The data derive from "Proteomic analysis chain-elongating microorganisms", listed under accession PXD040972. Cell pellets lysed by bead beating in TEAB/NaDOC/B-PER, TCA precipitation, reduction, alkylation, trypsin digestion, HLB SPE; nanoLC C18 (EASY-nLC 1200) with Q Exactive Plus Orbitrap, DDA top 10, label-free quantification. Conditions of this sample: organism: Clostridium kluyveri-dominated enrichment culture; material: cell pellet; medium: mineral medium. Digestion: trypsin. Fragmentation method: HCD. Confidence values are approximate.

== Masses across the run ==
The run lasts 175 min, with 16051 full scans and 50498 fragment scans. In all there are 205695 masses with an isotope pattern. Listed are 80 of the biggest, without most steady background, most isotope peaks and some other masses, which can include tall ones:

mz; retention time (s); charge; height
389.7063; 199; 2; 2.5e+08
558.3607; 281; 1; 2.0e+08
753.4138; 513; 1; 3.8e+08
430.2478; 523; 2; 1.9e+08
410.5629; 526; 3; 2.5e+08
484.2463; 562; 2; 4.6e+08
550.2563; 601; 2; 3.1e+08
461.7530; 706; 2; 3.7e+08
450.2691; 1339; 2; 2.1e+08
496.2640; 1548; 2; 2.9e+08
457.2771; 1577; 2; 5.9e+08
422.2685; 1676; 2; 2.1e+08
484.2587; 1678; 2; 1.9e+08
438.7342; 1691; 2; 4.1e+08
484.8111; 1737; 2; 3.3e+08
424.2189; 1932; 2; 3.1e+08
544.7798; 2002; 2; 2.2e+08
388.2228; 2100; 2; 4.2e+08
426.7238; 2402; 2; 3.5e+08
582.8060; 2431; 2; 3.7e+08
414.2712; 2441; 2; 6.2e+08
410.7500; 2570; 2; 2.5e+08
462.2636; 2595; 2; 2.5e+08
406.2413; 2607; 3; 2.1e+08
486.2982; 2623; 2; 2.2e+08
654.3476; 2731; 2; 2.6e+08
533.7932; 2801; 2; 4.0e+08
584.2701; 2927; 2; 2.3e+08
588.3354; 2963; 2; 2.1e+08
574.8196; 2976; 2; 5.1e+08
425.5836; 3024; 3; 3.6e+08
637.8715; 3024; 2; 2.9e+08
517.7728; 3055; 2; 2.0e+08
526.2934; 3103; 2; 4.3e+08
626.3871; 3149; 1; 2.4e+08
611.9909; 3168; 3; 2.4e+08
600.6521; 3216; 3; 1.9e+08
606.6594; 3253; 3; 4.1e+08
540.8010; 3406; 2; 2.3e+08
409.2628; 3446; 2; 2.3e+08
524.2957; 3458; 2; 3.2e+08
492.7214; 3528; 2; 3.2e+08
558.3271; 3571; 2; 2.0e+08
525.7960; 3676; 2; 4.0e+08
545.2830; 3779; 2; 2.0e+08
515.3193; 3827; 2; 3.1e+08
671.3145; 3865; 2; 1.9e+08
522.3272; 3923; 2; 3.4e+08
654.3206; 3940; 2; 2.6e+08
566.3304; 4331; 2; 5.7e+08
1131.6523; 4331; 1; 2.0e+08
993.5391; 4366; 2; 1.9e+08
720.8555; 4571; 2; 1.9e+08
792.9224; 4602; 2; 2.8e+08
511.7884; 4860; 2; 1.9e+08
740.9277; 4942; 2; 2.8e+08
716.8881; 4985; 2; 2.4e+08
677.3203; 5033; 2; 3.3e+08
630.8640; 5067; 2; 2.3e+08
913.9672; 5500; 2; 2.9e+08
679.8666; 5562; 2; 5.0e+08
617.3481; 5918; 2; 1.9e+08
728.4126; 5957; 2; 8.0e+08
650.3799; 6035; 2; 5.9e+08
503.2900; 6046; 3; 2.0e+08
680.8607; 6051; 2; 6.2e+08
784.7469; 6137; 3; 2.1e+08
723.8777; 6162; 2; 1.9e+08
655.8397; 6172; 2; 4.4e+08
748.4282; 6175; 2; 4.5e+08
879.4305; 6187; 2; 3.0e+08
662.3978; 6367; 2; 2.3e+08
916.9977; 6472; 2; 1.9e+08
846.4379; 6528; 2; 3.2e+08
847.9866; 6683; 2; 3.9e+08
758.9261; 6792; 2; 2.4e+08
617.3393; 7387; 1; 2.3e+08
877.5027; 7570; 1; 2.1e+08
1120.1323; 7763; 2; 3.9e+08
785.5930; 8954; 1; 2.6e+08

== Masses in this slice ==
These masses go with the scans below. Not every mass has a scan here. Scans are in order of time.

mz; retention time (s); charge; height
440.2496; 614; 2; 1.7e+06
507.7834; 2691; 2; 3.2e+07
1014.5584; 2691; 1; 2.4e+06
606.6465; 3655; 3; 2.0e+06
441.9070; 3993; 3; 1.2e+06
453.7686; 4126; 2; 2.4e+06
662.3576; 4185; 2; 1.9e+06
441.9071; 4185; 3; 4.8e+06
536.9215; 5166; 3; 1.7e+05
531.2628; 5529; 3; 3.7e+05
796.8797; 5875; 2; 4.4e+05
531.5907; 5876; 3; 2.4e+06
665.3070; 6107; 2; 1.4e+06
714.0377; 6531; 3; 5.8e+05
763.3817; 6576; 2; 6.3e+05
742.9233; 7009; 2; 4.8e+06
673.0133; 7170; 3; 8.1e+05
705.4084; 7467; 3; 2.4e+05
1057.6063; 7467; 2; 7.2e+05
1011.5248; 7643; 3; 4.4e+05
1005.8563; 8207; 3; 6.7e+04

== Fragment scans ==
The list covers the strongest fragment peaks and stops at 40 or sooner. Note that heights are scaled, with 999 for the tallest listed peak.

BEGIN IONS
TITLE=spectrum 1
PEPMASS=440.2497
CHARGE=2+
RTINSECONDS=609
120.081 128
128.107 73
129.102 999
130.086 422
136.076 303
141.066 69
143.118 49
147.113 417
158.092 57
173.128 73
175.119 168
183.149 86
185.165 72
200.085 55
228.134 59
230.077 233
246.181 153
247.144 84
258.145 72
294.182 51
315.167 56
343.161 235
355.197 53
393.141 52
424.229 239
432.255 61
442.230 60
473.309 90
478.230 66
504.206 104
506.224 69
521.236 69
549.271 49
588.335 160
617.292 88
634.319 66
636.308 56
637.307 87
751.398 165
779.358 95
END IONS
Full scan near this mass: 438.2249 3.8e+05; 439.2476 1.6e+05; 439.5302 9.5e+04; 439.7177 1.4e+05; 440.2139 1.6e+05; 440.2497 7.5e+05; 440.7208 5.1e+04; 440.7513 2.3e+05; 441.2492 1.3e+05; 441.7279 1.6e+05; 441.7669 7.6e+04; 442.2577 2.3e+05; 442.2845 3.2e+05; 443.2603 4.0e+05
Peak annotations: y(1) at 147.113 | y(2) at 246.181 | y(4) at 473.309 | y(5) at 588.335 | y(6) at 751.398 | b(4) at 521.236 | b(5) at 634.319 | y(1)-H2O at 129.102 | y(1)-NH3 at 130.086 | b(4)-NH3 at 504.206 | b(5)-NH3 at 617.292 | internal N[Deamidated]NL at 343.161 | internal YN[Deamidated]N at 393.141 | internal N[Deamidated]NLV at 442.230 | internal YN[Deamidated]NL at 506.224 | imm(Y) at 136.076
Top hit: KYN[Deamidated]NLVK
Probability correct: 95%

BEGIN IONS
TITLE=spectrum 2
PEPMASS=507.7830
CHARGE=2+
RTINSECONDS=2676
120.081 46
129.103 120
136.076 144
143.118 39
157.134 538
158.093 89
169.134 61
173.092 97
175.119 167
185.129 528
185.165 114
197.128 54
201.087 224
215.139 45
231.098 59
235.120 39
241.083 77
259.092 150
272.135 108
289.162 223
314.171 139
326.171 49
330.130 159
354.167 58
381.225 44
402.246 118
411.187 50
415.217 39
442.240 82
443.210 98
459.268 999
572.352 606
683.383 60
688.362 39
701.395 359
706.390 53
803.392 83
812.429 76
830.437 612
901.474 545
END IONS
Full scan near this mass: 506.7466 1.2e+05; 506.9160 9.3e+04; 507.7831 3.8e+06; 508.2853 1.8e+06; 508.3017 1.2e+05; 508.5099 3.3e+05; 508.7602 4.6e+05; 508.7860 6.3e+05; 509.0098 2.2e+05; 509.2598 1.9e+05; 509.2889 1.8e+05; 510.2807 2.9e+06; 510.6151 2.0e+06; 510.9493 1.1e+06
Peak annotations: y(1) at 175.119 | y(3) at 289.162 | y(4) at 402.246 | y(5) at 459.268 | y(6) at 572.352 | y(7) at 701.395 | y(8) at 830.437 | y(9) at 901.474 | b(2) at 185.129 | b(3) at 314.171 | b(4) at 443.210 | y(1)-NH3 at 158.093 | y(3)-NH3 at 272.135 | y(5)-NH3 at 442.240 | y(7)-H2O at 683.383 | y(8)-H2O at 812.429 | a(2) at 157.134 | a(4) at 415.217 | internal AE-CO at 173.092 | internal AE at 201.087 | internal EE-CO at 231.098 | internal EE-H2O at 241.083 | internal EE at 259.092 | internal AEE at 330.130
Top hit: IAEEIGLGGR
Probability correct: 99%

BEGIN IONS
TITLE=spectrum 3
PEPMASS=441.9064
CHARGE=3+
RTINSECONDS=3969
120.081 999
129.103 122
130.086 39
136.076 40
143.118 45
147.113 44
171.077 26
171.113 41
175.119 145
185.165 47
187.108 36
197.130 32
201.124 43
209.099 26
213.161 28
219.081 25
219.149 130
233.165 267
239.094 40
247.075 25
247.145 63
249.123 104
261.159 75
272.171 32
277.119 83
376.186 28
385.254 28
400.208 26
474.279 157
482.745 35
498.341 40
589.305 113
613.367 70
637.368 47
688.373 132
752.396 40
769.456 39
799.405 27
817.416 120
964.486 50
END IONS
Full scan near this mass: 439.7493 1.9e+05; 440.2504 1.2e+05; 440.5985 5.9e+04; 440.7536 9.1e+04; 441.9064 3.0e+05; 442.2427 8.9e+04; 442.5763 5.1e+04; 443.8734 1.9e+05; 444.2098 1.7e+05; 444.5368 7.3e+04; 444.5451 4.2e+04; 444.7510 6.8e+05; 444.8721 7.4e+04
Peak annotations: y(1) at 175.119 | y(4) at 474.279 | y(5) at 589.305 | y(6) at 688.373 | y(7) at 817.416 | y(8) at 964.486 | y(8)^2 at 482.745 | b(2) at 261.159 | y(7)-H2O at 799.405 | y(7)-H2O^2 at 400.208 | a(2) at 233.165 | internal LV-CO at 185.165 | internal LV at 213.161 | internal VF-CO at 219.149 | internal VF at 247.145 | internal FE-CO at 249.123 | internal FE at 277.119 | internal VFE at 376.186 | imm(F) at 120.081
Top hit: FLVFEVN[Deamidated]GNKR
Probability correct: 99%

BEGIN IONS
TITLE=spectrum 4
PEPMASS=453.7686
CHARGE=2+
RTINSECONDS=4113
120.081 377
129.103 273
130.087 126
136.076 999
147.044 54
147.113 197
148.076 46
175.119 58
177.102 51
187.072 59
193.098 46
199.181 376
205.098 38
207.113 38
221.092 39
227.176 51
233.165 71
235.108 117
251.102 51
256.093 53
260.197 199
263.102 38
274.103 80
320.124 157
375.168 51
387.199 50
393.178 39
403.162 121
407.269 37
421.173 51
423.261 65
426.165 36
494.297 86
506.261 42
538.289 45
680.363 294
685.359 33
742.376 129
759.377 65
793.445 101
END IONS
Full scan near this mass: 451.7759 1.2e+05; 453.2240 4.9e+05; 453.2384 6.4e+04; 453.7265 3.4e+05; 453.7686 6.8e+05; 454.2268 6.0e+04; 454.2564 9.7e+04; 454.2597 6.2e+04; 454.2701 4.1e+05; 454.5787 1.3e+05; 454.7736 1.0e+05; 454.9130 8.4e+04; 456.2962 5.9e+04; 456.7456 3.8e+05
Peak annotations: y(1) at 147.113 | y(2) at 260.197 | y(3) at 407.269 | y(4) at 494.297 | y(6) at 680.363 | y(7) at 793.445 | b(2) at 227.176 | y(1)-H2O at 129.103 | y(1)-NH3 at 130.087 | a(2) at 199.181 | internal GES-H2O at 256.093 | internal GES at 274.103 | internal GESF at 421.173 | imm(F) at 120.081
Top hit: LLGESFIK
Probability correct: 95%

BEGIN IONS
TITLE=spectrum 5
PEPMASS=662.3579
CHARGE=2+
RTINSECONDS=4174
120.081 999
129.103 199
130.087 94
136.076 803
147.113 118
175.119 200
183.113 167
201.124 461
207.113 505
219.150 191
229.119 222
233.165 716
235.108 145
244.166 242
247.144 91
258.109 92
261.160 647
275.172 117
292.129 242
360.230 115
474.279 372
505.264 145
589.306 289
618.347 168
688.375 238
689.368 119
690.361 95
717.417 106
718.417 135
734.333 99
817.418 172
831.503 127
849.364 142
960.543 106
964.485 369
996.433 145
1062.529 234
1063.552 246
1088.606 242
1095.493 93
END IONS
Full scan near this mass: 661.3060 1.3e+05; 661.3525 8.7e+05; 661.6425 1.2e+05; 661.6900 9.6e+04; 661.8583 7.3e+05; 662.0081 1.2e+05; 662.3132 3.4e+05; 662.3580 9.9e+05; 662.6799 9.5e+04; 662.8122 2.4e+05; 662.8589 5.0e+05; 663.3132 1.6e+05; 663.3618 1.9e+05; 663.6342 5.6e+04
The same neutral mass as scan 3, in a different charge state, but 3 min later. Recurring here: scan 3's b(2), y(1), y(4), y(5), y(6), y(7) and y(8).
Peak annotations: y(1) at 175.119 | y(4) at 474.279 | y(5) at 589.306 | y(6) at 688.375 | y(7) at 817.418 | y(8) at 964.485 | y(9) at 1063.552 | b(2) at 261.160 | b(3) at 360.230 | a(2) at 233.165 | internal EV-CO at 201.124 | internal VF-CO at 219.150 | internal EV at 229.119 | internal VF at 247.144 | imm(F) at 120.081
Top hit: FLVFEVN[Deamidated]GNKR
Probability correct: 99%

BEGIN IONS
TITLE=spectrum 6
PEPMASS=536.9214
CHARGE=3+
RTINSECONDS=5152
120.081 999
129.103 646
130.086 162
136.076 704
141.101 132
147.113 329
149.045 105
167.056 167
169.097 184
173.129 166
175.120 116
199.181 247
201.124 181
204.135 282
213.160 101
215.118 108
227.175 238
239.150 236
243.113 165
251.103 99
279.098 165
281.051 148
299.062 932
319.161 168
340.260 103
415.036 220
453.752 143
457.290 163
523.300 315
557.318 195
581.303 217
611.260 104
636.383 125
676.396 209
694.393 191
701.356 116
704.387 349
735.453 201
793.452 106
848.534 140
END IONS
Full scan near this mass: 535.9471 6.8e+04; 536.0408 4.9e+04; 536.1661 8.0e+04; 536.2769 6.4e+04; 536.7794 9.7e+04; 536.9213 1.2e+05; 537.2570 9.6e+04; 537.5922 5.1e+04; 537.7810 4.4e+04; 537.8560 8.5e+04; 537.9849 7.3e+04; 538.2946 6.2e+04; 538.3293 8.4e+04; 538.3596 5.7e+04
Peak annotations: y(1) at 147.113 | y(2) at 204.135 | y(3) at 319.161 | y(5) at 611.260 | b(5) at 557.318 | b(6) at 704.387 | y(1)-H2O at 129.103 | y(1)-NH3 at 130.086 | b(2)-NH3 at 239.150 | a(6) at 676.396 | imm(F) at 120.081 | imm(Y) at 136.076
Top hit: VRPFGFM[Oxidation]FYEN[Deamidated]GK
Probability correct: 99%

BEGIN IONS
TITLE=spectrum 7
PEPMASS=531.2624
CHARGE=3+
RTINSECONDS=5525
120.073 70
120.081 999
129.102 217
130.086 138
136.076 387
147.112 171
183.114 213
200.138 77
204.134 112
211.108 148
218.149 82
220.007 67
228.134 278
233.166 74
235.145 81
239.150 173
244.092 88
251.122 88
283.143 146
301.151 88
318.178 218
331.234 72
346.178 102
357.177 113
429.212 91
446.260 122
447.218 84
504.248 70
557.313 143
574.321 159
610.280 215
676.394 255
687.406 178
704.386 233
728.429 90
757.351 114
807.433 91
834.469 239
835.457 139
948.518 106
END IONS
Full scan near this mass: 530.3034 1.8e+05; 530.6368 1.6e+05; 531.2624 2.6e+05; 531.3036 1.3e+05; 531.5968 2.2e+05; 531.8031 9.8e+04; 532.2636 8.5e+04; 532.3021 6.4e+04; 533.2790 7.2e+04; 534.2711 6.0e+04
Compared with scan 6, the neutral mass is about 16.98 Da lighter. Shared peaks include that scan's b(5), b(6), y(1) and y(2).
Peak annotations: y(1) at 147.112 | y(2) at 204.134 | y(3) at 318.178 | y(4) at 447.218 | y(5) at 610.280 | y(6) at 757.351 | b(5) at 557.313 | b(6) at 704.386 | y(1)-H2O at 129.102 | y(1)-NH3 at 130.086 | y(3)-NH3 at 301.151 | y(4)-H2O at 429.212 | b(2)-NH3 at 239.150 | b(2)-NH3^2 at 120.081 | a(6) at 676.394 | internal EN at 244.092 | imm(Y) at 136.076
Top hit: VRPFGFMFYENGK
Probability correct: 99%

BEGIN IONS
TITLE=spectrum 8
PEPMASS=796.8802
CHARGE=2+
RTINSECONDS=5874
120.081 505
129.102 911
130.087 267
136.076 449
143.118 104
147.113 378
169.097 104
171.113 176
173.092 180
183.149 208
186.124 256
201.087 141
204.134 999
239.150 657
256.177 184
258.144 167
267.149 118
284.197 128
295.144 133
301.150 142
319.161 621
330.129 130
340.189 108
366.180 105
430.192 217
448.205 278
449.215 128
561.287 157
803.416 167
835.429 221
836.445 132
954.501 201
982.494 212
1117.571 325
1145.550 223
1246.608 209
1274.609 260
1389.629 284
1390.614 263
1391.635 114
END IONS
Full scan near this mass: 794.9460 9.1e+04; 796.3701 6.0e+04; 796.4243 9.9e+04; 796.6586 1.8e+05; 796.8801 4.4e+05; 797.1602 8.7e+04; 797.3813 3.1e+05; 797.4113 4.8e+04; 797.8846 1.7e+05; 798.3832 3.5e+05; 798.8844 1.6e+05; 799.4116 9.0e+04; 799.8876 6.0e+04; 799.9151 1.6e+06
Compared with scan 7, this peptide measures about 0.98 Da heavier. Shared peaks include that scan's y(1) and y(2). Moved by the same mass: that scan's y(3) to 319.161, y(4) to 448.205.
Peak annotations: y(1) at 147.113 | y(2) at 204.134 | y(3) at 319.161 | y(4) at 448.205 | b(2) at 256.177 | b(7) at 835.429 | b(8) at 982.494 | b(9) at 1145.550 | b(10) at 1274.609 | b(11) at 1389.629 | y(1)-H2O at 129.102 | y(1)-NH3 at 130.087 | y(2)-H2O at 186.124 | y(3)-H2O at 301.150 | y(4)-H2O at 430.192 | b(2)-NH3 at 239.150 | a(8) at 954.501 | a(9) at 1117.571 | a(10) at 1246.608 | imm(F) at 120.081 | imm(Y) at 136.076
Top hit: VRPFGFMFYEN[Deamidated]GK
Probability correct: 99%

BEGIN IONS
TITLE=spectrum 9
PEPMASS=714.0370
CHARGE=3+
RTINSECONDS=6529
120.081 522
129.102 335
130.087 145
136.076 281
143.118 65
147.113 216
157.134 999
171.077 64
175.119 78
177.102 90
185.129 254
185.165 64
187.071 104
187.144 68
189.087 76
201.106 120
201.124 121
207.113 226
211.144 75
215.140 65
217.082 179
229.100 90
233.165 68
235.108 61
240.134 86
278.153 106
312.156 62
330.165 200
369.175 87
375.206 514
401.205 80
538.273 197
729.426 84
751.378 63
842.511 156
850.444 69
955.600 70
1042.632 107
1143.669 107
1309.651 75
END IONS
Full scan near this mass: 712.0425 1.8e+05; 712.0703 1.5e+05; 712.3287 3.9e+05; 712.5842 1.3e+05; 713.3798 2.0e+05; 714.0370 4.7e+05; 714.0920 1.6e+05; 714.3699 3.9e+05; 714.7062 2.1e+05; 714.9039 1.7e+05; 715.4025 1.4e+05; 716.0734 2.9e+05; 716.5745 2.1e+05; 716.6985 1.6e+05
Peak annotations: y(1) at 147.113 | y(2) at 278.153 | y(3) at 375.206 | y(4) at 538.273 | y(6) at 751.378 | y(7) at 850.444 | y(11) at 1309.651 | b(2) at 185.129 | b(4) at 401.205 | y(1)-H2O at 129.102 | y(1)-NH3 at 130.087 | a(2) at 157.134 | internal IT-CO at 187.144 | internal TD-CO at 189.087 | internal PM-CO at 201.106 | internal LS at 201.124 | internal IT at 215.140 | internal TD at 217.082 | internal PM at 229.100 | internal ITD-H2O at 312.156 | internal ITD at 330.165 | imm(F) at 120.081 | imm(Y) at 136.076
Top hit: AITDLFGLSEDKVNVYPMK
Probability correct: 99%

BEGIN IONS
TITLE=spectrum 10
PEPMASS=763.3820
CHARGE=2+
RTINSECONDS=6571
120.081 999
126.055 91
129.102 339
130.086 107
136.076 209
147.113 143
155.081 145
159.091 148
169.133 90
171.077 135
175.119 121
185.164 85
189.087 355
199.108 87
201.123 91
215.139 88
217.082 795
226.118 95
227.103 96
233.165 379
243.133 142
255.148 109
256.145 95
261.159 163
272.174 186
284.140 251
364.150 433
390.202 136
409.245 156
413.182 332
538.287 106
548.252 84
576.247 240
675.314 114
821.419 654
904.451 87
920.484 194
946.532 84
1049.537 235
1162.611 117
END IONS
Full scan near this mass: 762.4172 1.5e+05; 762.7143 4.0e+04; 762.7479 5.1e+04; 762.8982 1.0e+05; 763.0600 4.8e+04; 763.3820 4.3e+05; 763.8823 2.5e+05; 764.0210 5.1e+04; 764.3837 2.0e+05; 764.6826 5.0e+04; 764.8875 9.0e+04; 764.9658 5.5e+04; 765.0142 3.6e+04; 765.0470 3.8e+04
Peak annotations: y(1) at 147.113 | y(3) at 409.245 | y(4) at 538.287 | y(6) at 821.419 | y(7) at 920.484 | y(8) at 1049.537 | y(9) at 1162.611 | b(2) at 217.082 | b(3) at 364.150 | y(1)-H2O at 129.102 | y(1)-NH3 at 130.086 | a(2) at 189.087 | internal IE-CO at 215.139 | internal FI-CO at 233.165 | internal IE at 243.133 | internal PW-CO at 256.145 | internal FI at 261.159 | internal PW at 284.140 | internal EFI at 390.202 | internal PWE at 413.182 | internal PWEY at 576.247 | internal PWEYV at 675.314 | imm(F) at 120.081 | imm(Y) at 136.076 | imm(W) at 159.091
Top hit: SEFIEVPWEYVK
Probability correct: 99%

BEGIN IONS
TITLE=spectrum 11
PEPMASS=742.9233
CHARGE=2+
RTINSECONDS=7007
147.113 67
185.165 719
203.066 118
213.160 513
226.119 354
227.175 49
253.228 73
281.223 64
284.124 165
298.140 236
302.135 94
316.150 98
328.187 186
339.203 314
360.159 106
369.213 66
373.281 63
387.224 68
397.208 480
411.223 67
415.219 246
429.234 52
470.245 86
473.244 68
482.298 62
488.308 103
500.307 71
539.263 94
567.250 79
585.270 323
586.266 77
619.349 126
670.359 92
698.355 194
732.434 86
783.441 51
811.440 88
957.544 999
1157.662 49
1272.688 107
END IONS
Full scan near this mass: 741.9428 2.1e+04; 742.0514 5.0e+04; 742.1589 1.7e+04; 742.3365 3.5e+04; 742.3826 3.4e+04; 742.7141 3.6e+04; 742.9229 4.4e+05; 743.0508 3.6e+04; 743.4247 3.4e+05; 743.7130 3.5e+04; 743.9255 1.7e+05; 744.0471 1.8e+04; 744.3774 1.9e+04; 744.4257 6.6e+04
Peak annotations: y(1) at 147.113 | y(3) at 373.281 | y(4) at 488.308 | y(5) at 619.349 | y(6) at 732.434 | y(8) at 957.544 | y(10) at 1157.662 | y(11) at 1272.688 | b(2) at 213.160 | b(3) at 328.187 | b(4) at 415.219 | b(4)-H2O at 397.208 | a(2) at 185.165 | a(4) at 387.224 | internal DS at 203.066 | internal PQ at 226.119 | internal LI at 227.175 | internal VDS-H2O at 284.124 | internal DSI-H2O at 298.140 | internal VDS at 302.135 | internal DSI at 316.150 | internal IPQ at 339.203 | internal IMD at 360.159 | internal PQIM at 470.245 | internal IMDL at 473.244 | internal PQIMD at 585.270 | internal PQIMDL at 698.355
Top hit: IVDSIPQIMDLIK
Probability correct: 99%

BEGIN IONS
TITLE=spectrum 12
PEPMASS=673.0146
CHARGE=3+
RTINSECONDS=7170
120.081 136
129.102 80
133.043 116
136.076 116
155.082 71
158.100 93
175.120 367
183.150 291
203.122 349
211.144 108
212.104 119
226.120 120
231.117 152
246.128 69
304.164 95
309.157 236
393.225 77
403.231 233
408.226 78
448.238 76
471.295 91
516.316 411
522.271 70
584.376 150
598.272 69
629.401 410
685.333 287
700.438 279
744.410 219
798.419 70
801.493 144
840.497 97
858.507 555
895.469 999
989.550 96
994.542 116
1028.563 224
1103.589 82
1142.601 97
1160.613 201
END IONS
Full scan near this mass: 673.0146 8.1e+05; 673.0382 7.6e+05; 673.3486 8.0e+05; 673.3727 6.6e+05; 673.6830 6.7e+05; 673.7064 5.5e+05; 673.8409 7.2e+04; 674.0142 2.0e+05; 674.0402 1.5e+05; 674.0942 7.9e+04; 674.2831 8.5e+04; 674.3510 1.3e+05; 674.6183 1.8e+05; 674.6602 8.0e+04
Peak annotations: y(1) at 175.120 | y(3) at 393.225 | y(4) at 522.271 | y(5) at 685.333 | y(6) at 798.419 | y(7) at 895.469 | y(7)^2 at 448.238 | y(8) at 994.542 | b(2) at 231.117 | b(5) at 598.272 | a(2) at 203.122 | internal PGA at 226.120 | imm(F) at 120.081 | imm(Y) at 136.076
Top hit: MVFGYPGATVVPIYEAFR
Probability correct: 99%
Probably mixed in: KGLATLC[Carbamidomethyl]IGGGMGTALIVER, charge 3, m/z 673.04; its peaks: y(2) at 304.164 | y(3) at 403.231 | b(5) at 471.295 | y(4) at 516.316 | b(6) at 584.376 | y(5) at 629.401 | y(6) at 700.438 | b(7) at 744.410 | y(8) at 858.507 | y(9) at 989.550 | b(11) at 1028.563 | y(11) at 1103.589 | y(12) at 1160.613

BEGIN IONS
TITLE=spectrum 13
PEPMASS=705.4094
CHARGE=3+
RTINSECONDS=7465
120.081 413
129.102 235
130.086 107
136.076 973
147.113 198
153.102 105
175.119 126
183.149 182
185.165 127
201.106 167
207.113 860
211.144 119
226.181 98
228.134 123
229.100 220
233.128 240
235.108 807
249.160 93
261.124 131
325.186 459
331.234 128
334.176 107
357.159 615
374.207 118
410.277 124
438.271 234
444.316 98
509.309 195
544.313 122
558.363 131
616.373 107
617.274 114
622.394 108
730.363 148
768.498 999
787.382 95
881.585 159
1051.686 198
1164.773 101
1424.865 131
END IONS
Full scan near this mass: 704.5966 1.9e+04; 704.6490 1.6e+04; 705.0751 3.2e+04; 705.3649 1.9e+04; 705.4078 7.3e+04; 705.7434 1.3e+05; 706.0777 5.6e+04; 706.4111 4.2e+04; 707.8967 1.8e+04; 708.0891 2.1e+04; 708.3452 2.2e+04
Peak annotations: y(1) at 147.113 | y(3) at 331.234 | y(4) at 444.316 | y(5) at 558.363 | y(7) at 768.498 | y(8) at 881.585 | y(10) at 1051.686 | y(11) at 1164.773 | b(2) at 235.108 | b(3) at 334.176 | b(7) at 787.382 | y(1)-H2O at 129.102 | y(1)-NH3 at 130.086 | a(2) at 207.113 | internal LP-CO at 183.149 | internal PM-CO at 201.106 | internal LP at 211.144 | internal LN at 228.134 | internal PM at 229.100 | internal PY-CO at 233.128 | internal PY at 261.124 | internal PLN at 325.186 | internal PMQ at 357.159 | internal PYI at 374.207 | internal LPLN at 438.271 | internal PLNIA at 509.309 | internal PYIGL at 544.313 | internal PMQPY at 617.274 | internal PLNIAL at 622.394 | internal PMQPYI at 730.363 | imm(Y) at 136.076
Top hit: AYVPMQPYIGLLPLNIALK
Probability correct: 99%

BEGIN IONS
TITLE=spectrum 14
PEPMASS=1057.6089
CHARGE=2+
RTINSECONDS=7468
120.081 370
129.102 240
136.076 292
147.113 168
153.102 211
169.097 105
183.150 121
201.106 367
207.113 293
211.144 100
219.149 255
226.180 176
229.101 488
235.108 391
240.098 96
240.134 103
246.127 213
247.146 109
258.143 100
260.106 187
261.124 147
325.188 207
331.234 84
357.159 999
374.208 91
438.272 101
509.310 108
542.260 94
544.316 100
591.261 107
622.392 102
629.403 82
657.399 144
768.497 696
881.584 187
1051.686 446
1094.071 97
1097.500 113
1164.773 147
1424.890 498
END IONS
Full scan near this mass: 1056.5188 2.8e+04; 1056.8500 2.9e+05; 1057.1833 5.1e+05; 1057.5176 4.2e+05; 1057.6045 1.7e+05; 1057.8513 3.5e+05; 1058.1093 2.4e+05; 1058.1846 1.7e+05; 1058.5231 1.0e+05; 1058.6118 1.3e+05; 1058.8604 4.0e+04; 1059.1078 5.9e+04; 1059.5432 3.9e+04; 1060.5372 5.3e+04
The same neutral mass as scan 13, at another charge and at about the same time. Shared peaks include scan 13's b(2), y(1), y(3), y(7), y(8), y(10) and y(11).
Peak annotations: y(1) at 147.113 | y(3) at 331.234 | y(7) at 768.497 | y(8) at 881.584 | y(10) at 1051.686 | y(11) at 1164.773 | y(13) at 1424.890 | b(2) at 235.108 | y(1)-H2O at 129.102 | a(2) at 207.113 | internal PLN at 325.188 | internal PMQ at 357.159 | internal PYI at 374.208 | internal LPLN at 438.272 | internal PLNIA at 509.310 | internal PYIGL at 544.316 | internal PLNIAL at 622.392 | internal PYIGLL at 657.399 | imm(Y) at 136.076
Top hit: AYVPMQPYIGLLPLNIALK
Probability correct: 90%

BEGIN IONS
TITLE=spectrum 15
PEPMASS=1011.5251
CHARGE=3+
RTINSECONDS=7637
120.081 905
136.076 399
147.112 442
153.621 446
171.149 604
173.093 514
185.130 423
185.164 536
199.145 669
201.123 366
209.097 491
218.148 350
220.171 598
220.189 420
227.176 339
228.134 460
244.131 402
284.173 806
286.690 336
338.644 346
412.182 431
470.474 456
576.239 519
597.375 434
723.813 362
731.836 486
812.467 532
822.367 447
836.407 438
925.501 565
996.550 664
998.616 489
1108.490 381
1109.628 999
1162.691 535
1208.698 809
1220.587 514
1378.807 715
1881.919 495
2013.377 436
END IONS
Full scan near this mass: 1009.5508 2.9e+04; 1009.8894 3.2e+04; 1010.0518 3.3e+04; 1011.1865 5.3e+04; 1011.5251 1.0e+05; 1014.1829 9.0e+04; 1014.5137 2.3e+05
Peak annotations: y(1) at 147.112 | y(2) at 284.173 | y(5) at 597.375 | y(8) at 925.501 | y(9) at 996.550 | y(10) at 1109.628 | y(11) at 1208.698 | y(13) at 1378.807 | b(2) at 173.093 | imm(F) at 120.081
Top hit: TAPTM[Oxidation]TEFVGTAGGDTVGLVIANVDSLLHK picked at isotope +2
Probability correct: 90%

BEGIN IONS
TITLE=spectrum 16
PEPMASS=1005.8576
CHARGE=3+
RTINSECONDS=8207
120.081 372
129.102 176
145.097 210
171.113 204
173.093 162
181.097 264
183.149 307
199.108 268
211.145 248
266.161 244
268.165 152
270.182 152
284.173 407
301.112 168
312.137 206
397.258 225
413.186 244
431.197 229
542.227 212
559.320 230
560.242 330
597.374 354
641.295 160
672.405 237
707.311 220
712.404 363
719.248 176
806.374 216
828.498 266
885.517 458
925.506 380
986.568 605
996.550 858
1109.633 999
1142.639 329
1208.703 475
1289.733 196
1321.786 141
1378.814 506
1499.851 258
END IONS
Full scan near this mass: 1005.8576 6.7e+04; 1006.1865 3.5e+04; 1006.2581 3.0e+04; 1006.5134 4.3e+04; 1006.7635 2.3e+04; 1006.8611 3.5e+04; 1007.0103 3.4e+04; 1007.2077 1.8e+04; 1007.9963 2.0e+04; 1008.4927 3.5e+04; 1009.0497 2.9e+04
Peak annotations: y(2) at 284.173 | y(3) at 397.258 | y(5) at 597.374 | y(6) at 712.404 | y(8) at 925.506 | y(9) at 996.550 | y(10) at 1109.633 | y(11) at 1208.703 | y(12) at 1321.786 | y(13) at 1378.814 | b(2) at 173.093 | y(1)-H2O at 129.102 | y(2)-H2O at 266.161 | a(2) at 145.097 | internal GL at 171.113 | internal PT-H2O at 181.097 | internal PT at 199.108 | internal VGL at 270.182 | internal AGGD at 301.112 | internal PTMT at 431.197 | internal PTMTE at 560.242 | internal PTMTEF at 707.311 | imm(F) at 120.081
Top hit: TAPTMTEFVGTAGGDTVGLVIANVDSLLHK picked at isotope +1
Probability correct: 90%

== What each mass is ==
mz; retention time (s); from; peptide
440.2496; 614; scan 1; KYN[Deamidated]NLVK
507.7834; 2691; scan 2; IAEEIGLGGR
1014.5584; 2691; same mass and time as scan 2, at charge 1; IAEEIGLGGR
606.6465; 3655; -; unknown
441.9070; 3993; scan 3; FLVFEVN[Deamidated]GNKR
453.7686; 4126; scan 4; LLGESFIK
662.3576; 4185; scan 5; FLVFEVN[Deamidated]GNKR
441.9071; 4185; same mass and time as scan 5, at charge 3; FLVFEVN[Deamidated]GNKR
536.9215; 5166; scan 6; VRPFGFM[Oxidation]FYEN[Deamidated]GK
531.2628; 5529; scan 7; VRPFGFMFYENGK
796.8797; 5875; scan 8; VRPFGFMFYEN[Deamidated]GK
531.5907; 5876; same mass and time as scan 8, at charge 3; VRPFGFMFYEN[Deamidated]GK
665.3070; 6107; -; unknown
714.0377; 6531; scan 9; AITDLFGLSEDKVNVYPMK
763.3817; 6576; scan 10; SEFIEVPWEYVK
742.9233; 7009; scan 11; IVDSIPQIMDLIK
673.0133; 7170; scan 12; MVFGYPGATVVPIYEAFR
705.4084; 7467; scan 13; AYVPMQPYIGLLPLNIALK
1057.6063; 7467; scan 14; AYVPMQPYIGLLPLNIALK
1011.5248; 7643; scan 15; TAPTM[Oxidation]TEFVGTAGGDTVGLVIANVDSLLHK picked at isotope +2
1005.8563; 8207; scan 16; TAPTMTEFVGTAGGDTVGLVIANVDSLLHK picked at isotope +1